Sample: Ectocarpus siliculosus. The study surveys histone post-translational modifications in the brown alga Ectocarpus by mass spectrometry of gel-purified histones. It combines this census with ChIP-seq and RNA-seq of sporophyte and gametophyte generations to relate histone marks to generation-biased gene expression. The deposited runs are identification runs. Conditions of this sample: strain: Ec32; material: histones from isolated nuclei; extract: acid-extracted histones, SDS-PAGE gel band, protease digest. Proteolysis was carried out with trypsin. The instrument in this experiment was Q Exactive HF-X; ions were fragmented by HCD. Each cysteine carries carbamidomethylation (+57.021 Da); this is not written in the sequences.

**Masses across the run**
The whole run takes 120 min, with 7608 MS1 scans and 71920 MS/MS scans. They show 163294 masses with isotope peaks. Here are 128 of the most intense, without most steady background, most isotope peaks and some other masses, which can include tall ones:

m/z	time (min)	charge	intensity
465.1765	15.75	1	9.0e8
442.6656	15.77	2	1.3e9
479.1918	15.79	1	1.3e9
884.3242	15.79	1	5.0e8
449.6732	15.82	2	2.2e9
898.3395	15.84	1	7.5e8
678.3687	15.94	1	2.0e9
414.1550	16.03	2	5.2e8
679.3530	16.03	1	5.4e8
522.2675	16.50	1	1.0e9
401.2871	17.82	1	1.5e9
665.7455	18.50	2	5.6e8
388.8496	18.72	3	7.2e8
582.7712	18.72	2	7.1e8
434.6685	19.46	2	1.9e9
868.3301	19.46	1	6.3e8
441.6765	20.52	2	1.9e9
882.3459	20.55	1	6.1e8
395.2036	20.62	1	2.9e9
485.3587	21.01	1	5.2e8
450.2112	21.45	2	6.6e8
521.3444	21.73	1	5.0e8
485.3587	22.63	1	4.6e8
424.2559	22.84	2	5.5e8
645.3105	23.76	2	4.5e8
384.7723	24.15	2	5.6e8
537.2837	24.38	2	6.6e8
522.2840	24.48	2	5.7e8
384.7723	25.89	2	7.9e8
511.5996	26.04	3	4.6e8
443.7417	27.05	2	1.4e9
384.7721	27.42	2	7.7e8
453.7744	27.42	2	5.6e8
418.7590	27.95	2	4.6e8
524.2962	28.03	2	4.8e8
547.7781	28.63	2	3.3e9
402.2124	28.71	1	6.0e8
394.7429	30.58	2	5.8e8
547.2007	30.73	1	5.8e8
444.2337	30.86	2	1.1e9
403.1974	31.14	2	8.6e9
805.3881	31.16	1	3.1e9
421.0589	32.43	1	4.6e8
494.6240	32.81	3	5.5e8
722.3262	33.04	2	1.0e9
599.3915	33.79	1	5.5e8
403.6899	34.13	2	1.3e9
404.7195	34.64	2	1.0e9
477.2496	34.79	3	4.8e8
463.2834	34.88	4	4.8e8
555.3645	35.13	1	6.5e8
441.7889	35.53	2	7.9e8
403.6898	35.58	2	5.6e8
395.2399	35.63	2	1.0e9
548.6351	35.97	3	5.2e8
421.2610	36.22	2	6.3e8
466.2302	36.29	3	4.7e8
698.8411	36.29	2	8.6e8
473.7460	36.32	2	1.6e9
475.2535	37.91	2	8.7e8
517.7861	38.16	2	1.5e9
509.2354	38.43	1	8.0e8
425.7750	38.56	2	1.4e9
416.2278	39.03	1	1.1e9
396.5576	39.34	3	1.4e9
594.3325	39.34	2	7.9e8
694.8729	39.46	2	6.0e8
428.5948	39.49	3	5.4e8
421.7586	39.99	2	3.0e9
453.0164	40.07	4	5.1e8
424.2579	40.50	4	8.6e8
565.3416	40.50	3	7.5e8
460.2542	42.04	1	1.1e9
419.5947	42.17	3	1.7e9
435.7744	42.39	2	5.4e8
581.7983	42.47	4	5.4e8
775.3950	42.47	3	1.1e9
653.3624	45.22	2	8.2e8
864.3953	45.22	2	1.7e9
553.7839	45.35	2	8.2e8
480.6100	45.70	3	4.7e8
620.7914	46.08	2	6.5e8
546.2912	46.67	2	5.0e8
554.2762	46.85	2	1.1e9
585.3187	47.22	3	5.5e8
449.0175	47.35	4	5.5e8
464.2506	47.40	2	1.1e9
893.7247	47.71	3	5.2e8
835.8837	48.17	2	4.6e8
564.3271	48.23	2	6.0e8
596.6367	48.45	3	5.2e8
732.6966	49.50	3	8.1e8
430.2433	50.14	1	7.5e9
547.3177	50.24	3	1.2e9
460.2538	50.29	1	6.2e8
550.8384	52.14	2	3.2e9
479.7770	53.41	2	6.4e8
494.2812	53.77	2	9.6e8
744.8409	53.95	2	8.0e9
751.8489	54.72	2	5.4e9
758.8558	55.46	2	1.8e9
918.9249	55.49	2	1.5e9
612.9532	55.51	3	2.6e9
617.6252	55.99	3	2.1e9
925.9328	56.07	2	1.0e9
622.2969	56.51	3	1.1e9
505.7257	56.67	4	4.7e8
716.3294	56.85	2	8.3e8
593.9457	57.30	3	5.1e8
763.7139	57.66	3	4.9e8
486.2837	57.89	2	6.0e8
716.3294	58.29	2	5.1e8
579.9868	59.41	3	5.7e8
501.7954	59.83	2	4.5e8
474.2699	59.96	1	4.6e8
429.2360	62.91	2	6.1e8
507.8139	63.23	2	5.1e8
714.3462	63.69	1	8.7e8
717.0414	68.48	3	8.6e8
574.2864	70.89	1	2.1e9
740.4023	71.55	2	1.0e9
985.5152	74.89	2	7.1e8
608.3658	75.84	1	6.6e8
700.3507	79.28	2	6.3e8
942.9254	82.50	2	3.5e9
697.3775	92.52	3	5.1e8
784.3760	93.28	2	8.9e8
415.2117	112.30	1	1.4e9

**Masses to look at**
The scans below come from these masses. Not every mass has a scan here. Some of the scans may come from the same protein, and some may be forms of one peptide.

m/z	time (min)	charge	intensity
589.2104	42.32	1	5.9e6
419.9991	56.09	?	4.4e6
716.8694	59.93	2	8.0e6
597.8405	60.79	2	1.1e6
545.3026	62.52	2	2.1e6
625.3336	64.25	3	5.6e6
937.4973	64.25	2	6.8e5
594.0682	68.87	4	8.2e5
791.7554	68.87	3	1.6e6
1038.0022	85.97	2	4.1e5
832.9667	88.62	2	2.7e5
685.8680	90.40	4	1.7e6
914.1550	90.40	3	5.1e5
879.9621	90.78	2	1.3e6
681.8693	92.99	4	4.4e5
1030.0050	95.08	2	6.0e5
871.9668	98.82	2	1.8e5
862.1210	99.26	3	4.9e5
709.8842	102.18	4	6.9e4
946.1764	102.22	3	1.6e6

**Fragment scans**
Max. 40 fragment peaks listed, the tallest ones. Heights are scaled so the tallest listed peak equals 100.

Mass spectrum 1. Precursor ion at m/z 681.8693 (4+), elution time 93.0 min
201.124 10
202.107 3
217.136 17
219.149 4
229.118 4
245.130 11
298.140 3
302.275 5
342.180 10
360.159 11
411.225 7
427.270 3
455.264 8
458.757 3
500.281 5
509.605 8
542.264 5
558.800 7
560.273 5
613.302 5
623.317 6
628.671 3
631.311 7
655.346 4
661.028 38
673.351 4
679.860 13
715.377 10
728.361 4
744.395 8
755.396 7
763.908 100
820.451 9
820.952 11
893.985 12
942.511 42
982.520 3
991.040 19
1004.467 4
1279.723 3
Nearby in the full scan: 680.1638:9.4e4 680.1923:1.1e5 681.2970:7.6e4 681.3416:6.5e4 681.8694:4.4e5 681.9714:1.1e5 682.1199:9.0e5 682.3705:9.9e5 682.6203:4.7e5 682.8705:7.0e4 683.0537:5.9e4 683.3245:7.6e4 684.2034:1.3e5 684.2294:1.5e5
Peak identities:
458.757  y7 2+
558.800  y9 2+
623.317  y10 2+
679.860  y11 2+
715.377  y12 2+
763.908  y13 2+
509.605  y13 3+
820.451  y14 2+
893.985  y15 2+
942.511  y16 2+
628.671  y16 3+
991.040  y17 2+
661.028  y17 3+
245.130  b2
360.159  b3
560.273  b5
673.351  b6
744.395  b7
755.396  y13-NH3 2+
982.520  y17-NH3 2+
542.264  b5-H2O
655.346  b6-H2O
217.136  a2
201.124  int. IS
229.118  int. ID
342.180  int. PPF
411.225  int. PALE
455.264  int. PPFL
820.952  y14 2+ 13C
Hits:
- MIDISLAPPFLPALEAEAITHYRR (secure)

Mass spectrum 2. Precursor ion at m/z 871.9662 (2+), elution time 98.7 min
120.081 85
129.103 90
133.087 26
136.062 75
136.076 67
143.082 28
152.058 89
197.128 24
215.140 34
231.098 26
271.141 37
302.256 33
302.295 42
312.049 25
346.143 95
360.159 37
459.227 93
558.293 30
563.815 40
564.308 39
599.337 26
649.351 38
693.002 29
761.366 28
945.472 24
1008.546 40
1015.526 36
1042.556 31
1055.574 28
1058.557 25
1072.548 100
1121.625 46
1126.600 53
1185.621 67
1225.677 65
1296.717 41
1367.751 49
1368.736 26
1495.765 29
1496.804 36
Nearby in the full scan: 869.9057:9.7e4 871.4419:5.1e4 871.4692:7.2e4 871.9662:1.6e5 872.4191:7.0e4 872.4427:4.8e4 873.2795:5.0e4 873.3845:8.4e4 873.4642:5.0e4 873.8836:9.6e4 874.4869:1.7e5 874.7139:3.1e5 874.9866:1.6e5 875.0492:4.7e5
Peak identities:
1015.526  y9
1072.548  y10
1185.621  y11
346.143  b3
459.227  b4
558.293  b5
129.103  y1-H2O
1008.546  y10-CH4SO
360.159  int. DML
120.081  immonium F
Hits:
- VDMLVIGGGM[Oxidation]VFTFLK (probable)

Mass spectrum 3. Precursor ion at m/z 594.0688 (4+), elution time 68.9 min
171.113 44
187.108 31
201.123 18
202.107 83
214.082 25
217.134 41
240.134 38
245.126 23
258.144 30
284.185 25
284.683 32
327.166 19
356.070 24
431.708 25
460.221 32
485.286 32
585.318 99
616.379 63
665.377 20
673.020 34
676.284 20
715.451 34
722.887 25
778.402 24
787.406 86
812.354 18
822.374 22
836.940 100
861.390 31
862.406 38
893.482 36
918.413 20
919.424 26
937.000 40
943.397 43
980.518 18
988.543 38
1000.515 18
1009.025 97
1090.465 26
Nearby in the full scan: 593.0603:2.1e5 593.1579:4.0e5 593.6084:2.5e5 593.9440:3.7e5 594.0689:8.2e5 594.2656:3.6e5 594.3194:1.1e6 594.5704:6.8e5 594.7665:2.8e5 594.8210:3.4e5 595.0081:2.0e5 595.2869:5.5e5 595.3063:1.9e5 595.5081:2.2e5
Peak identities:
665.377  y11 2+
722.887  y12 2+
787.406  y13 2+
836.940  y14 2+
893.482  y15 2+
937.000  y16 2+
980.518  y17 2+
1009.025  y18 2+
673.020  y18 3+
171.113  b2
258.144  b3
778.402  y13-H2O 2+
1000.515  y18-NH3 2+
240.134  b3-H2O
187.108  int. SV
201.123  int. LS
Hits:
- GLSVGSSLVEDDKLDLARELEK (probable)

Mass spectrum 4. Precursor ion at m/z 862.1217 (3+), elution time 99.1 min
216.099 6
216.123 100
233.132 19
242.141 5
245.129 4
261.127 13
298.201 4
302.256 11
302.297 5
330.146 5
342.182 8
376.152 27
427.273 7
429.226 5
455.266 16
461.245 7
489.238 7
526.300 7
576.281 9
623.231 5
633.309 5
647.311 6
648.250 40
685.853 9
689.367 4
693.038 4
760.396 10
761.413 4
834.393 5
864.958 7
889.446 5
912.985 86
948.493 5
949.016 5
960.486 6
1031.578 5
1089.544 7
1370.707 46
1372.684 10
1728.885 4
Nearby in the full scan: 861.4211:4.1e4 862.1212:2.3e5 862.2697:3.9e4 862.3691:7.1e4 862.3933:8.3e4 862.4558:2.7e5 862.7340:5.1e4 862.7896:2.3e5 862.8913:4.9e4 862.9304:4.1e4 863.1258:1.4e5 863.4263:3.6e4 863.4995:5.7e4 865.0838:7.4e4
Peak identities:
576.281  y4
889.446  y7
960.486  y8
1089.544  y9
1370.707  y12
685.853  y12 2+
912.985  y16 2+
948.493  y17 2+
261.127  b2
376.152  b3
489.238  b4
689.367  b6
760.396  b7
233.132  a2
461.245  a4
245.129  int. PF
342.182  int. PPF
455.266  int. PPFL
526.300  int. PFLPA
Hits:
- M[Oxidation]IDISLAPPFLPALEAEAITHYR (probable)

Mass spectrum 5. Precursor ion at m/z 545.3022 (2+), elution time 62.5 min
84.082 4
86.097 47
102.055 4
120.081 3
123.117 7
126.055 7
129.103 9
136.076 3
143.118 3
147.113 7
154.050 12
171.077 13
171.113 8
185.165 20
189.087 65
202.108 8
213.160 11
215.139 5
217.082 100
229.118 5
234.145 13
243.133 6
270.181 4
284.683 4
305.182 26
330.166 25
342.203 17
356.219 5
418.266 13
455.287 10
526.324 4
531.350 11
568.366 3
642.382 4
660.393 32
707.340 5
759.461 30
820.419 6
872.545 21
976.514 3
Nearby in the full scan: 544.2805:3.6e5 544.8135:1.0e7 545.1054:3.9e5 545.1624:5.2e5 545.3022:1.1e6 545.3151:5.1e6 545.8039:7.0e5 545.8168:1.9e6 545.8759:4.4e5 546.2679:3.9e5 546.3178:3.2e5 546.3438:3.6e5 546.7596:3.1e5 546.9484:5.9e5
Peak identities:
147.113  y1
707.340  y6
820.419  y7
976.514  y9
171.113  b2
270.181  b3
129.103  y1-H2O
143.118  a2
84.082  immonium K-NH3
86.097  immonium L/I
Hits:
- IGVIDSMLNK (probable)
Apparently also in the isolation window: SELVELIASK (2+, m/z 544.81): b2 217.082, y2 234.145, y3 305.182, b3 330.166, y4 418.266, y5 531.350, y6 660.393, y7 759.461, y8 872.545

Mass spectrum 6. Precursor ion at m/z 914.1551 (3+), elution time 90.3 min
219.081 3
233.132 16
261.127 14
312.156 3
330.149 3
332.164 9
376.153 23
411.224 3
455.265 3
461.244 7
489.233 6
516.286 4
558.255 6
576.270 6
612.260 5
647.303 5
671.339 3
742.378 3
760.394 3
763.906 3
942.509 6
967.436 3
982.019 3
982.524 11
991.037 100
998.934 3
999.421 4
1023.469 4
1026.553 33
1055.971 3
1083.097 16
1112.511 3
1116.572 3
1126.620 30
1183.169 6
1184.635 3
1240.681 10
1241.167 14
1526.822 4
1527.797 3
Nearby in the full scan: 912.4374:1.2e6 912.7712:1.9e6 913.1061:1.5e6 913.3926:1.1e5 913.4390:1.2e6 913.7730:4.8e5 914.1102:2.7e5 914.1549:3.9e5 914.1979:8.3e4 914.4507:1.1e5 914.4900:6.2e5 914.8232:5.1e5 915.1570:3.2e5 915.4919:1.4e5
Compared with scan 1, this peptide measures about 16.00 Da heavier. Recurring here: scan 1's y13 2+, y16 2+ and y17 2+. Moved by the same mass: that scan's b2 to 261.127, b3 to 376.153, b5 to 576.270, b7 to 760.394.
Peak identities:
1526.822  y13
763.906  y13 2+
942.509  y16 2+
991.037  y17 2+
1026.553  y18 2+
1083.097  y19 2+
1126.620  y20 2+
1183.169  y21 2+
1240.681  y22 2+
261.127  b2
376.153  b3
489.233  b4
576.270  b5
760.394  b7
982.019  y17-H2O 2+
982.524  y17-NH3 2+
312.156  b3-CH4SO
558.255  b5-H2O
671.339  b6-H2O
742.378  b7-H2O
233.132  a2
461.244  a4
411.224  int. PALE
455.265  int. PPFL
Hits:
- M[Oxidation]IDISLAPPFLPALEAEAITHYRR (probable)

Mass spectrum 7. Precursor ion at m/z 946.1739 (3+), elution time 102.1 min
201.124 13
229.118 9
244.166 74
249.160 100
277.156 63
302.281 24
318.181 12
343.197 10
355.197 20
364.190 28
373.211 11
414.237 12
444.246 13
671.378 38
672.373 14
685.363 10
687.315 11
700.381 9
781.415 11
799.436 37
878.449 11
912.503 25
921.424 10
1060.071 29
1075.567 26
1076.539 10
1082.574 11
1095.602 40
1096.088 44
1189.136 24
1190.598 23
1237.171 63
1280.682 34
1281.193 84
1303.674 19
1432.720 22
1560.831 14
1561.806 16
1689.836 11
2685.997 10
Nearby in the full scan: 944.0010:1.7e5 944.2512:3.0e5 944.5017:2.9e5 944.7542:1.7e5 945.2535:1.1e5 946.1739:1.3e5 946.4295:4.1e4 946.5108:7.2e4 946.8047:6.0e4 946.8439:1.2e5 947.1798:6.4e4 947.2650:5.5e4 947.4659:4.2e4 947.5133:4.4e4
Peak identities:
244.166  y2
373.211  y3
444.246  y4
671.378  y7
799.436  y8
912.503  y9
1075.567  y10
1190.598  y11
1303.674  y12
1432.720  y13
1560.831  y14
1060.071  y19 2+
1095.602  y20 2+
1237.171  y23 2+
1280.682  y24 2+
277.156  b2
364.190  b3
355.197  y3-H2O
781.415  y8-H2O
249.160  a2
201.124  int. LS
229.118  int. LD
318.181  int. GFL
1281.193  y24 2+ 13C
Hits:
- YLSPSVAGFLLQKELDYLQGAVAEPK (secure)

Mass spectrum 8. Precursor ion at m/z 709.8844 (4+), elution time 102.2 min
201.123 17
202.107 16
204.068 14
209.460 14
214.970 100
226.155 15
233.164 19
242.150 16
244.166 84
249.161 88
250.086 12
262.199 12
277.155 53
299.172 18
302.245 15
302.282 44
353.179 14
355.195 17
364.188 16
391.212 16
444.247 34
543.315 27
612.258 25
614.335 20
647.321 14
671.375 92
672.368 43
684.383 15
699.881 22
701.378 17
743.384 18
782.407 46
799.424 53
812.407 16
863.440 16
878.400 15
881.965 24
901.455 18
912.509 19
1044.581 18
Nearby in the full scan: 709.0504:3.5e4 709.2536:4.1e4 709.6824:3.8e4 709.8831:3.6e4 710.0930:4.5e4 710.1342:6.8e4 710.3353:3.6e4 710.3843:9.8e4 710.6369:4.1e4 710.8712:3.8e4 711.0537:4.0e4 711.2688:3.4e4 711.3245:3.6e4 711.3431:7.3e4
The same neutral mass as scan 7, in a different charge state and at about the same time. Shared peaks include that scan's b2, b3, y2, y4, y7, y8 and y9.
Peak identities:
244.166  y2
444.247  y4
543.315  y5
671.375  y7
799.424  y8
912.509  y9
277.155  b2
364.188  b3
226.155  y2-H2O
355.195  y3-H2O
782.407  y8-NH3
391.212  y8-H2O 2+
249.161  a2
201.123  int. LS
242.150  int. LQ
299.172  int. LQG
Hits:
- YLSPSVAGFLLQKELDYLQGAVAEPK (probable)

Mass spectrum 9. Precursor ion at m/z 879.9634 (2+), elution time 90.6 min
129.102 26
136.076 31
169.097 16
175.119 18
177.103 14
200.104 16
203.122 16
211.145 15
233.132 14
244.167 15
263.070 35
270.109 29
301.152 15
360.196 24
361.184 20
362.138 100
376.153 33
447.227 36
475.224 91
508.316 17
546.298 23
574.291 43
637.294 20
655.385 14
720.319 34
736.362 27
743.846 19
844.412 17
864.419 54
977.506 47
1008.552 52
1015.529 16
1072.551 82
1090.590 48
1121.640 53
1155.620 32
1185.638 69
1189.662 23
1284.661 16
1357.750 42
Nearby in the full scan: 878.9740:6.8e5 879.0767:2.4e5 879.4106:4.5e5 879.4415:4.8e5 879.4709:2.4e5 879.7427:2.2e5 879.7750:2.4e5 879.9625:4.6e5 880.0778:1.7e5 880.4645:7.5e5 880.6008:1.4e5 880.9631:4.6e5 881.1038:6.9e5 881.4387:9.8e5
Compared with scan 2, this peptide measures about 15.99 Da heavier. Shared peaks include that scan's y9, y10 and y11. Moved by the same mass: that scan's b3 to 362.138, b4 to 475.224, b5 to 574.291.
Peak identities:
508.316  y4
655.385  y5
1015.529  y9
1072.551  y10
1185.638  y11
362.138  b3
475.224  b4
574.291  b5
129.102  y1-H2O
1008.552  y10-CH4SO
1121.640  y11-CH4SO
447.227  a4
546.298  a5
360.196  int. M[Oxidation]LV
376.153  int. DM[Oxidation]L
Hits:
- VDM[Oxidation]LVIGGGM[Oxidation]VFTFLK (probable)

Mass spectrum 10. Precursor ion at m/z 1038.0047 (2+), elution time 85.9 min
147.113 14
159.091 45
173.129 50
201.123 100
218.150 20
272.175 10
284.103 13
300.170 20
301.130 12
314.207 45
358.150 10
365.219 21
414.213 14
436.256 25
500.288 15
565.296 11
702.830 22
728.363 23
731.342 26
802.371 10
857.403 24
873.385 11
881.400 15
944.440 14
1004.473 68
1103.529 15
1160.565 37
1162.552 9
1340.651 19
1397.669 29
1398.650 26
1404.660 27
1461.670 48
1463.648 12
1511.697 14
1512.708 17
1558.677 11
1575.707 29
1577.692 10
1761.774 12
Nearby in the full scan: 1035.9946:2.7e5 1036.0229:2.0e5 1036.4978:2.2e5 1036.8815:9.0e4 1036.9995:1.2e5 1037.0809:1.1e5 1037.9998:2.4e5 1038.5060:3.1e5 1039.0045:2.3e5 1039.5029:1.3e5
Peak identities:
147.113  y1
218.150  y2
365.219  y3
436.256  y4
565.296  y5
728.363  y6
857.403  y7
1004.473  y8
1103.529  y9
1160.565  y10
1404.660  y12
702.830  y12 2+
1461.670  y13
731.342  y13 2+
1575.707  y14
881.400  y15 2+
201.123  b2
314.207  b3
500.288  b4
1340.651  y12-CH4SO
1397.669  y13-CH4SO
1558.677  y14-NH3
173.129  a2
272.175  int. IW-CO
300.170  int. IW
301.130  int. WN
358.150  int. WNG
414.213  int. IWN
159.091  immonium W
Hits:
- TVIWNGPM[Oxidation]GVFEYEAFAK (secure)

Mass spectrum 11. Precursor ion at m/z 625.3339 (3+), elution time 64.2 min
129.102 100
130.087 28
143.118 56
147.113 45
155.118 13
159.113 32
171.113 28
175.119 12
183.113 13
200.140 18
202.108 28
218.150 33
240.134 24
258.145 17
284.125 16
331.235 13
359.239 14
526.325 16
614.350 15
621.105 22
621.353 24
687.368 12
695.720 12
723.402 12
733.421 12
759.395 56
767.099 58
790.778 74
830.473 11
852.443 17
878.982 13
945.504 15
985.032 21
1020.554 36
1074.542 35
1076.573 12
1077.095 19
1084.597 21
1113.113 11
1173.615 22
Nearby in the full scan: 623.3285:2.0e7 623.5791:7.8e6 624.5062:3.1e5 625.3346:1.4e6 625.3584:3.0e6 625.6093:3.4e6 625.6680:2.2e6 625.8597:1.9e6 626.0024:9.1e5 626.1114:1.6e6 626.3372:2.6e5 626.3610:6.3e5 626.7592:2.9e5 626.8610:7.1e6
Against scan 3, this peptide measures about 499.27 Da lighter. The peaks in common include that scan's b2 and b3. Moved by the same mass, divided by the ion's charge: that scan's y16 2+ to 687.368 (y12 2+ here), y18 2+ to 759.395 (y14 2+ here).
Peak identities:
175.119  y1
359.239  y3
830.473  y7
945.504  y8
1074.542  y9
1173.615  y10
687.368  y12 2+
759.395  y14 2+
852.443  y16 2+
171.113  b2
258.145  b3
240.134  b3-H2O
143.118  a2
Hits:
- GLSVGSSLVEDDKLDLAR (secure)

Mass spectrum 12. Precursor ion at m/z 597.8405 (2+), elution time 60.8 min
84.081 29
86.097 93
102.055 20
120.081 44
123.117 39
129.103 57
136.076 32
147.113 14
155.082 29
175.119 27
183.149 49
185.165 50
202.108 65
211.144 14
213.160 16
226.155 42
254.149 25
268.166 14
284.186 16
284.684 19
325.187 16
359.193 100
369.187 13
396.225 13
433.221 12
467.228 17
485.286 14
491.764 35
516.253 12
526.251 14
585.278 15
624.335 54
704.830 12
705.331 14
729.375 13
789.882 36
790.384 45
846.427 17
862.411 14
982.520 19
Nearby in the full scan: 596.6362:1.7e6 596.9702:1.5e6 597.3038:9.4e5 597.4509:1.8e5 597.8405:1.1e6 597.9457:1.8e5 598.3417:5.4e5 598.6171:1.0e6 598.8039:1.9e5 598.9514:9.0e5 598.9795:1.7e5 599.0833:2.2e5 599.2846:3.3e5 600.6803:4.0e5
Peak identities:
359.193  y3
729.375  y7
982.520  y10
491.764  y10 2+
213.160  b2
185.165  a2
254.149  int. PGV
268.166  int. LPG
325.187  int. PGVA
396.225  int. PGVAA
84.081  immonium K-NH3
86.097  immonium L/I
Hits:
- VLPGVAALDPKD (probable)

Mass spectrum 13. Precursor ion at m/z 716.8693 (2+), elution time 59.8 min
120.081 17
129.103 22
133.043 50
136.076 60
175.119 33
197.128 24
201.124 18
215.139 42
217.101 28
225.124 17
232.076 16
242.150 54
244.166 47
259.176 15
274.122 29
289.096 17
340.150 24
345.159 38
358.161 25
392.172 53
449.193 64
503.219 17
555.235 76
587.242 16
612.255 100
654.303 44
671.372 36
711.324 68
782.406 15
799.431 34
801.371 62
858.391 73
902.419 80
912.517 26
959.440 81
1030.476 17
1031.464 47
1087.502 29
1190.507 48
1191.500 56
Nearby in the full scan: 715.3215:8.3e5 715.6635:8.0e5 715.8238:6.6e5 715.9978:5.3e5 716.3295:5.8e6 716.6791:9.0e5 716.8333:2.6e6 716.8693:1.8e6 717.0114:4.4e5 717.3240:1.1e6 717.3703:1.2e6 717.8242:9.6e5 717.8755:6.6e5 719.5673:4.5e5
Compared with scan 7, this peptide measures about 1403.78 Da lighter. Shared peaks include scan 7's y2, y7, y8 and y9.
Peak identities:
244.166  y2
671.372  y7
799.431  y8
912.517  y9
358.161  b3
129.103  y1-H2O
782.406  y8-NH3
225.124  b2-H2O
340.150  b3-H2O
503.219  b4-H2O
801.371  b7-H2O
215.139  a2
242.150  int. AVA
136.076  immonium Y
Hits:
- ELDYLQGAVAEPK (probable)

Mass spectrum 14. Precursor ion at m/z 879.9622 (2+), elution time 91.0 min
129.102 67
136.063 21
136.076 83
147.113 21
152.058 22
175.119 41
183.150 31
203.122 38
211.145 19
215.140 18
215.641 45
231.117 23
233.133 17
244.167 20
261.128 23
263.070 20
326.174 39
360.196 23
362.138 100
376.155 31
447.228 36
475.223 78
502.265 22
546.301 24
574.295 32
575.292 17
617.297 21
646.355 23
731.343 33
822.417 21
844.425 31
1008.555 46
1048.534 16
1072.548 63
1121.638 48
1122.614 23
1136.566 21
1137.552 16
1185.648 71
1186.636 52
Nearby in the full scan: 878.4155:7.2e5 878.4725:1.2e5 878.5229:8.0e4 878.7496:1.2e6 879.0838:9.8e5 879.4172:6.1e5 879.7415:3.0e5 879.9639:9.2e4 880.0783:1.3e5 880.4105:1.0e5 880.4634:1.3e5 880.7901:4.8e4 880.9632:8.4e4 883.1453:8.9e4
The same precursor as scan 9 and at about the same time. Recurring here: that scan's b3, b4, b5, y10 and y11.
Peak identities:
147.113  y1
1072.548  y10
1185.648  y11
362.138  b3
475.223  b4
574.295  b5
129.102  y1-H2O
1008.555  y10-CH4SO
1121.638  y11-CH4SO
447.228  a4
546.301  a5
360.196  int. M[Oxidation]LV
376.155  int. DM[Oxidation]L
Hits:
- VDM[Oxidation]LVIGGGM[Oxidation]VFTFLK (probable)

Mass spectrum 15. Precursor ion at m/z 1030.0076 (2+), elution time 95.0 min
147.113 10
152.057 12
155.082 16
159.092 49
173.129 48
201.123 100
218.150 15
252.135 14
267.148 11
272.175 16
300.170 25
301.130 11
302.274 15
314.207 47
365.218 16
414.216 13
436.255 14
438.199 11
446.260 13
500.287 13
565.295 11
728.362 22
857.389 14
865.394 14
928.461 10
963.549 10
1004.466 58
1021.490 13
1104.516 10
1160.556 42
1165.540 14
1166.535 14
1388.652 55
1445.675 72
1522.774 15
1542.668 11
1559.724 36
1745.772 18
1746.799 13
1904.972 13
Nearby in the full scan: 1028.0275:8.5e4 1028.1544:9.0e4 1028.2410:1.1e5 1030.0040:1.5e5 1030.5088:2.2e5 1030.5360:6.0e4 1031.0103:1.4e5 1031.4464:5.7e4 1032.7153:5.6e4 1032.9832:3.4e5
Relative to scan 10, this peptide measures about 15.99 Da lighter. Shared peaks include scan 10's y1, y2, y3, y4, y5, y6, y8 and y10. Shifted by that mass: that scan's y12 to 1388.652, y13 to 1445.675, y14 to 1559.724.
Peak identities:
147.113  y1
218.150  y2
365.218  y3
436.255  y4
565.295  y5
728.362  y6
1004.466  y8
1160.556  y10
1388.652  y12
1445.675  y13
1559.724  y14
201.123  b2
314.207  b3
500.287  b4
173.129  a2
1021.490  p-NH3 2+
155.082  int. GP
272.175  int. IW-CO
300.170  int. IW
301.130  int. WN
414.216  int. IWN
159.092  immonium W
Hits:
- TVIWNGPMGVFEYEAFAK (secure)

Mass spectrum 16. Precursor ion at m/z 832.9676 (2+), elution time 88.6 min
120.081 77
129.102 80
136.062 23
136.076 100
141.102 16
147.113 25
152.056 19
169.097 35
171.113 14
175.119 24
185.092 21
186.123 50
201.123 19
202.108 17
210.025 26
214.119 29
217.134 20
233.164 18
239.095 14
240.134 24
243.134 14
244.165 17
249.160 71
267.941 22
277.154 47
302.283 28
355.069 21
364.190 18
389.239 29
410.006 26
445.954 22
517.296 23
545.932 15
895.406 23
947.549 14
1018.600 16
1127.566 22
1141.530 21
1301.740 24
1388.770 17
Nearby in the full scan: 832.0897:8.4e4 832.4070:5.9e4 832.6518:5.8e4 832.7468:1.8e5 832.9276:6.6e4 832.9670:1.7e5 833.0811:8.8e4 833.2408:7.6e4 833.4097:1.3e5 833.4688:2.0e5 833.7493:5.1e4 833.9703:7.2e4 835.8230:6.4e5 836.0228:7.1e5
Peak identities:
389.239  y3
517.296  y4
947.549  y8
1018.600  y9
1301.740  y12
1388.770  y13
277.154  b2
364.190  b3
243.134  y2-H2O
249.160  a2
120.081  immonium F
136.076  immonium Y
Hits:
- YLSPSVAGFLLQKEL (probable)

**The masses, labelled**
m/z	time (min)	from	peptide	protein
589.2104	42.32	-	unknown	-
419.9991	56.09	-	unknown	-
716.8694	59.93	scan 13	ELDYLQGAVAEPK	PGK
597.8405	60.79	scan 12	VLPGVAALDPKD	PGK
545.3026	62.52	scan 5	IGVIDSMLNK	PGK
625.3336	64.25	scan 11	GLSVGSSLVEDDKLDLAR	PGK
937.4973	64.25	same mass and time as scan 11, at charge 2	GLSVGSSLVEDDKLDLAR	PGK
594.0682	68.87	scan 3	GLSVGSSLVEDDKLDLARELEK	PGK
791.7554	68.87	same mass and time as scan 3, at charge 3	GLSVGSSLVEDDKLDLARELEK	PGK
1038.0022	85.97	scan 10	TVIWNGPM[Oxidation]GVFEYEAFAK	PGK
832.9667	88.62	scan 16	YLSPSVAGFLLQKEL	PGK
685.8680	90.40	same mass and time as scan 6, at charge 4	M[Oxidation]IDISLAPPFLPALEAEAITHYRR	MPDH1
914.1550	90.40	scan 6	M[Oxidation]IDISLAPPFLPALEAEAITHYRR	MPDH1
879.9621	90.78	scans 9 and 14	VDM[Oxidation]LVIGGGM[Oxidation]VFTFLK	PGK
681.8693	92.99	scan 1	MIDISLAPPFLPALEAEAITHYRR	MPDH1
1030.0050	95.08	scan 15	TVIWNGPMGVFEYEAFAK	PGK
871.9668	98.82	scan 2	VDMLVIGGGM[Oxidation]VFTFLK	PGK
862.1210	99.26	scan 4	M[Oxidation]IDISLAPPFLPALEAEAITHYR	MPDH1
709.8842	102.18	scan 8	YLSPSVAGFLLQKELDYLQGAVAEPK	PGK
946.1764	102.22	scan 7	YLSPSVAGFLLQKELDYLQGAVAEPK	PGK

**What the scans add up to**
- Scans 1, 4 and 6: 2 peptides of Mannitol 1-phosphate dehydrogenase (MPDH1, D7FMJ8). These scans cover residues 1-24 of its 525 residues.
- Scans 2, 3, 5, 7, 8, 9, 10, 11, 12, 13, 14, 15 and 16: 9 peptides of Phosphoglycerate kinase (PGK, D8LEV5). These scans cover residues 251-276, 292-317, 320-341, 402-419 and 474-485 of its 485 residues.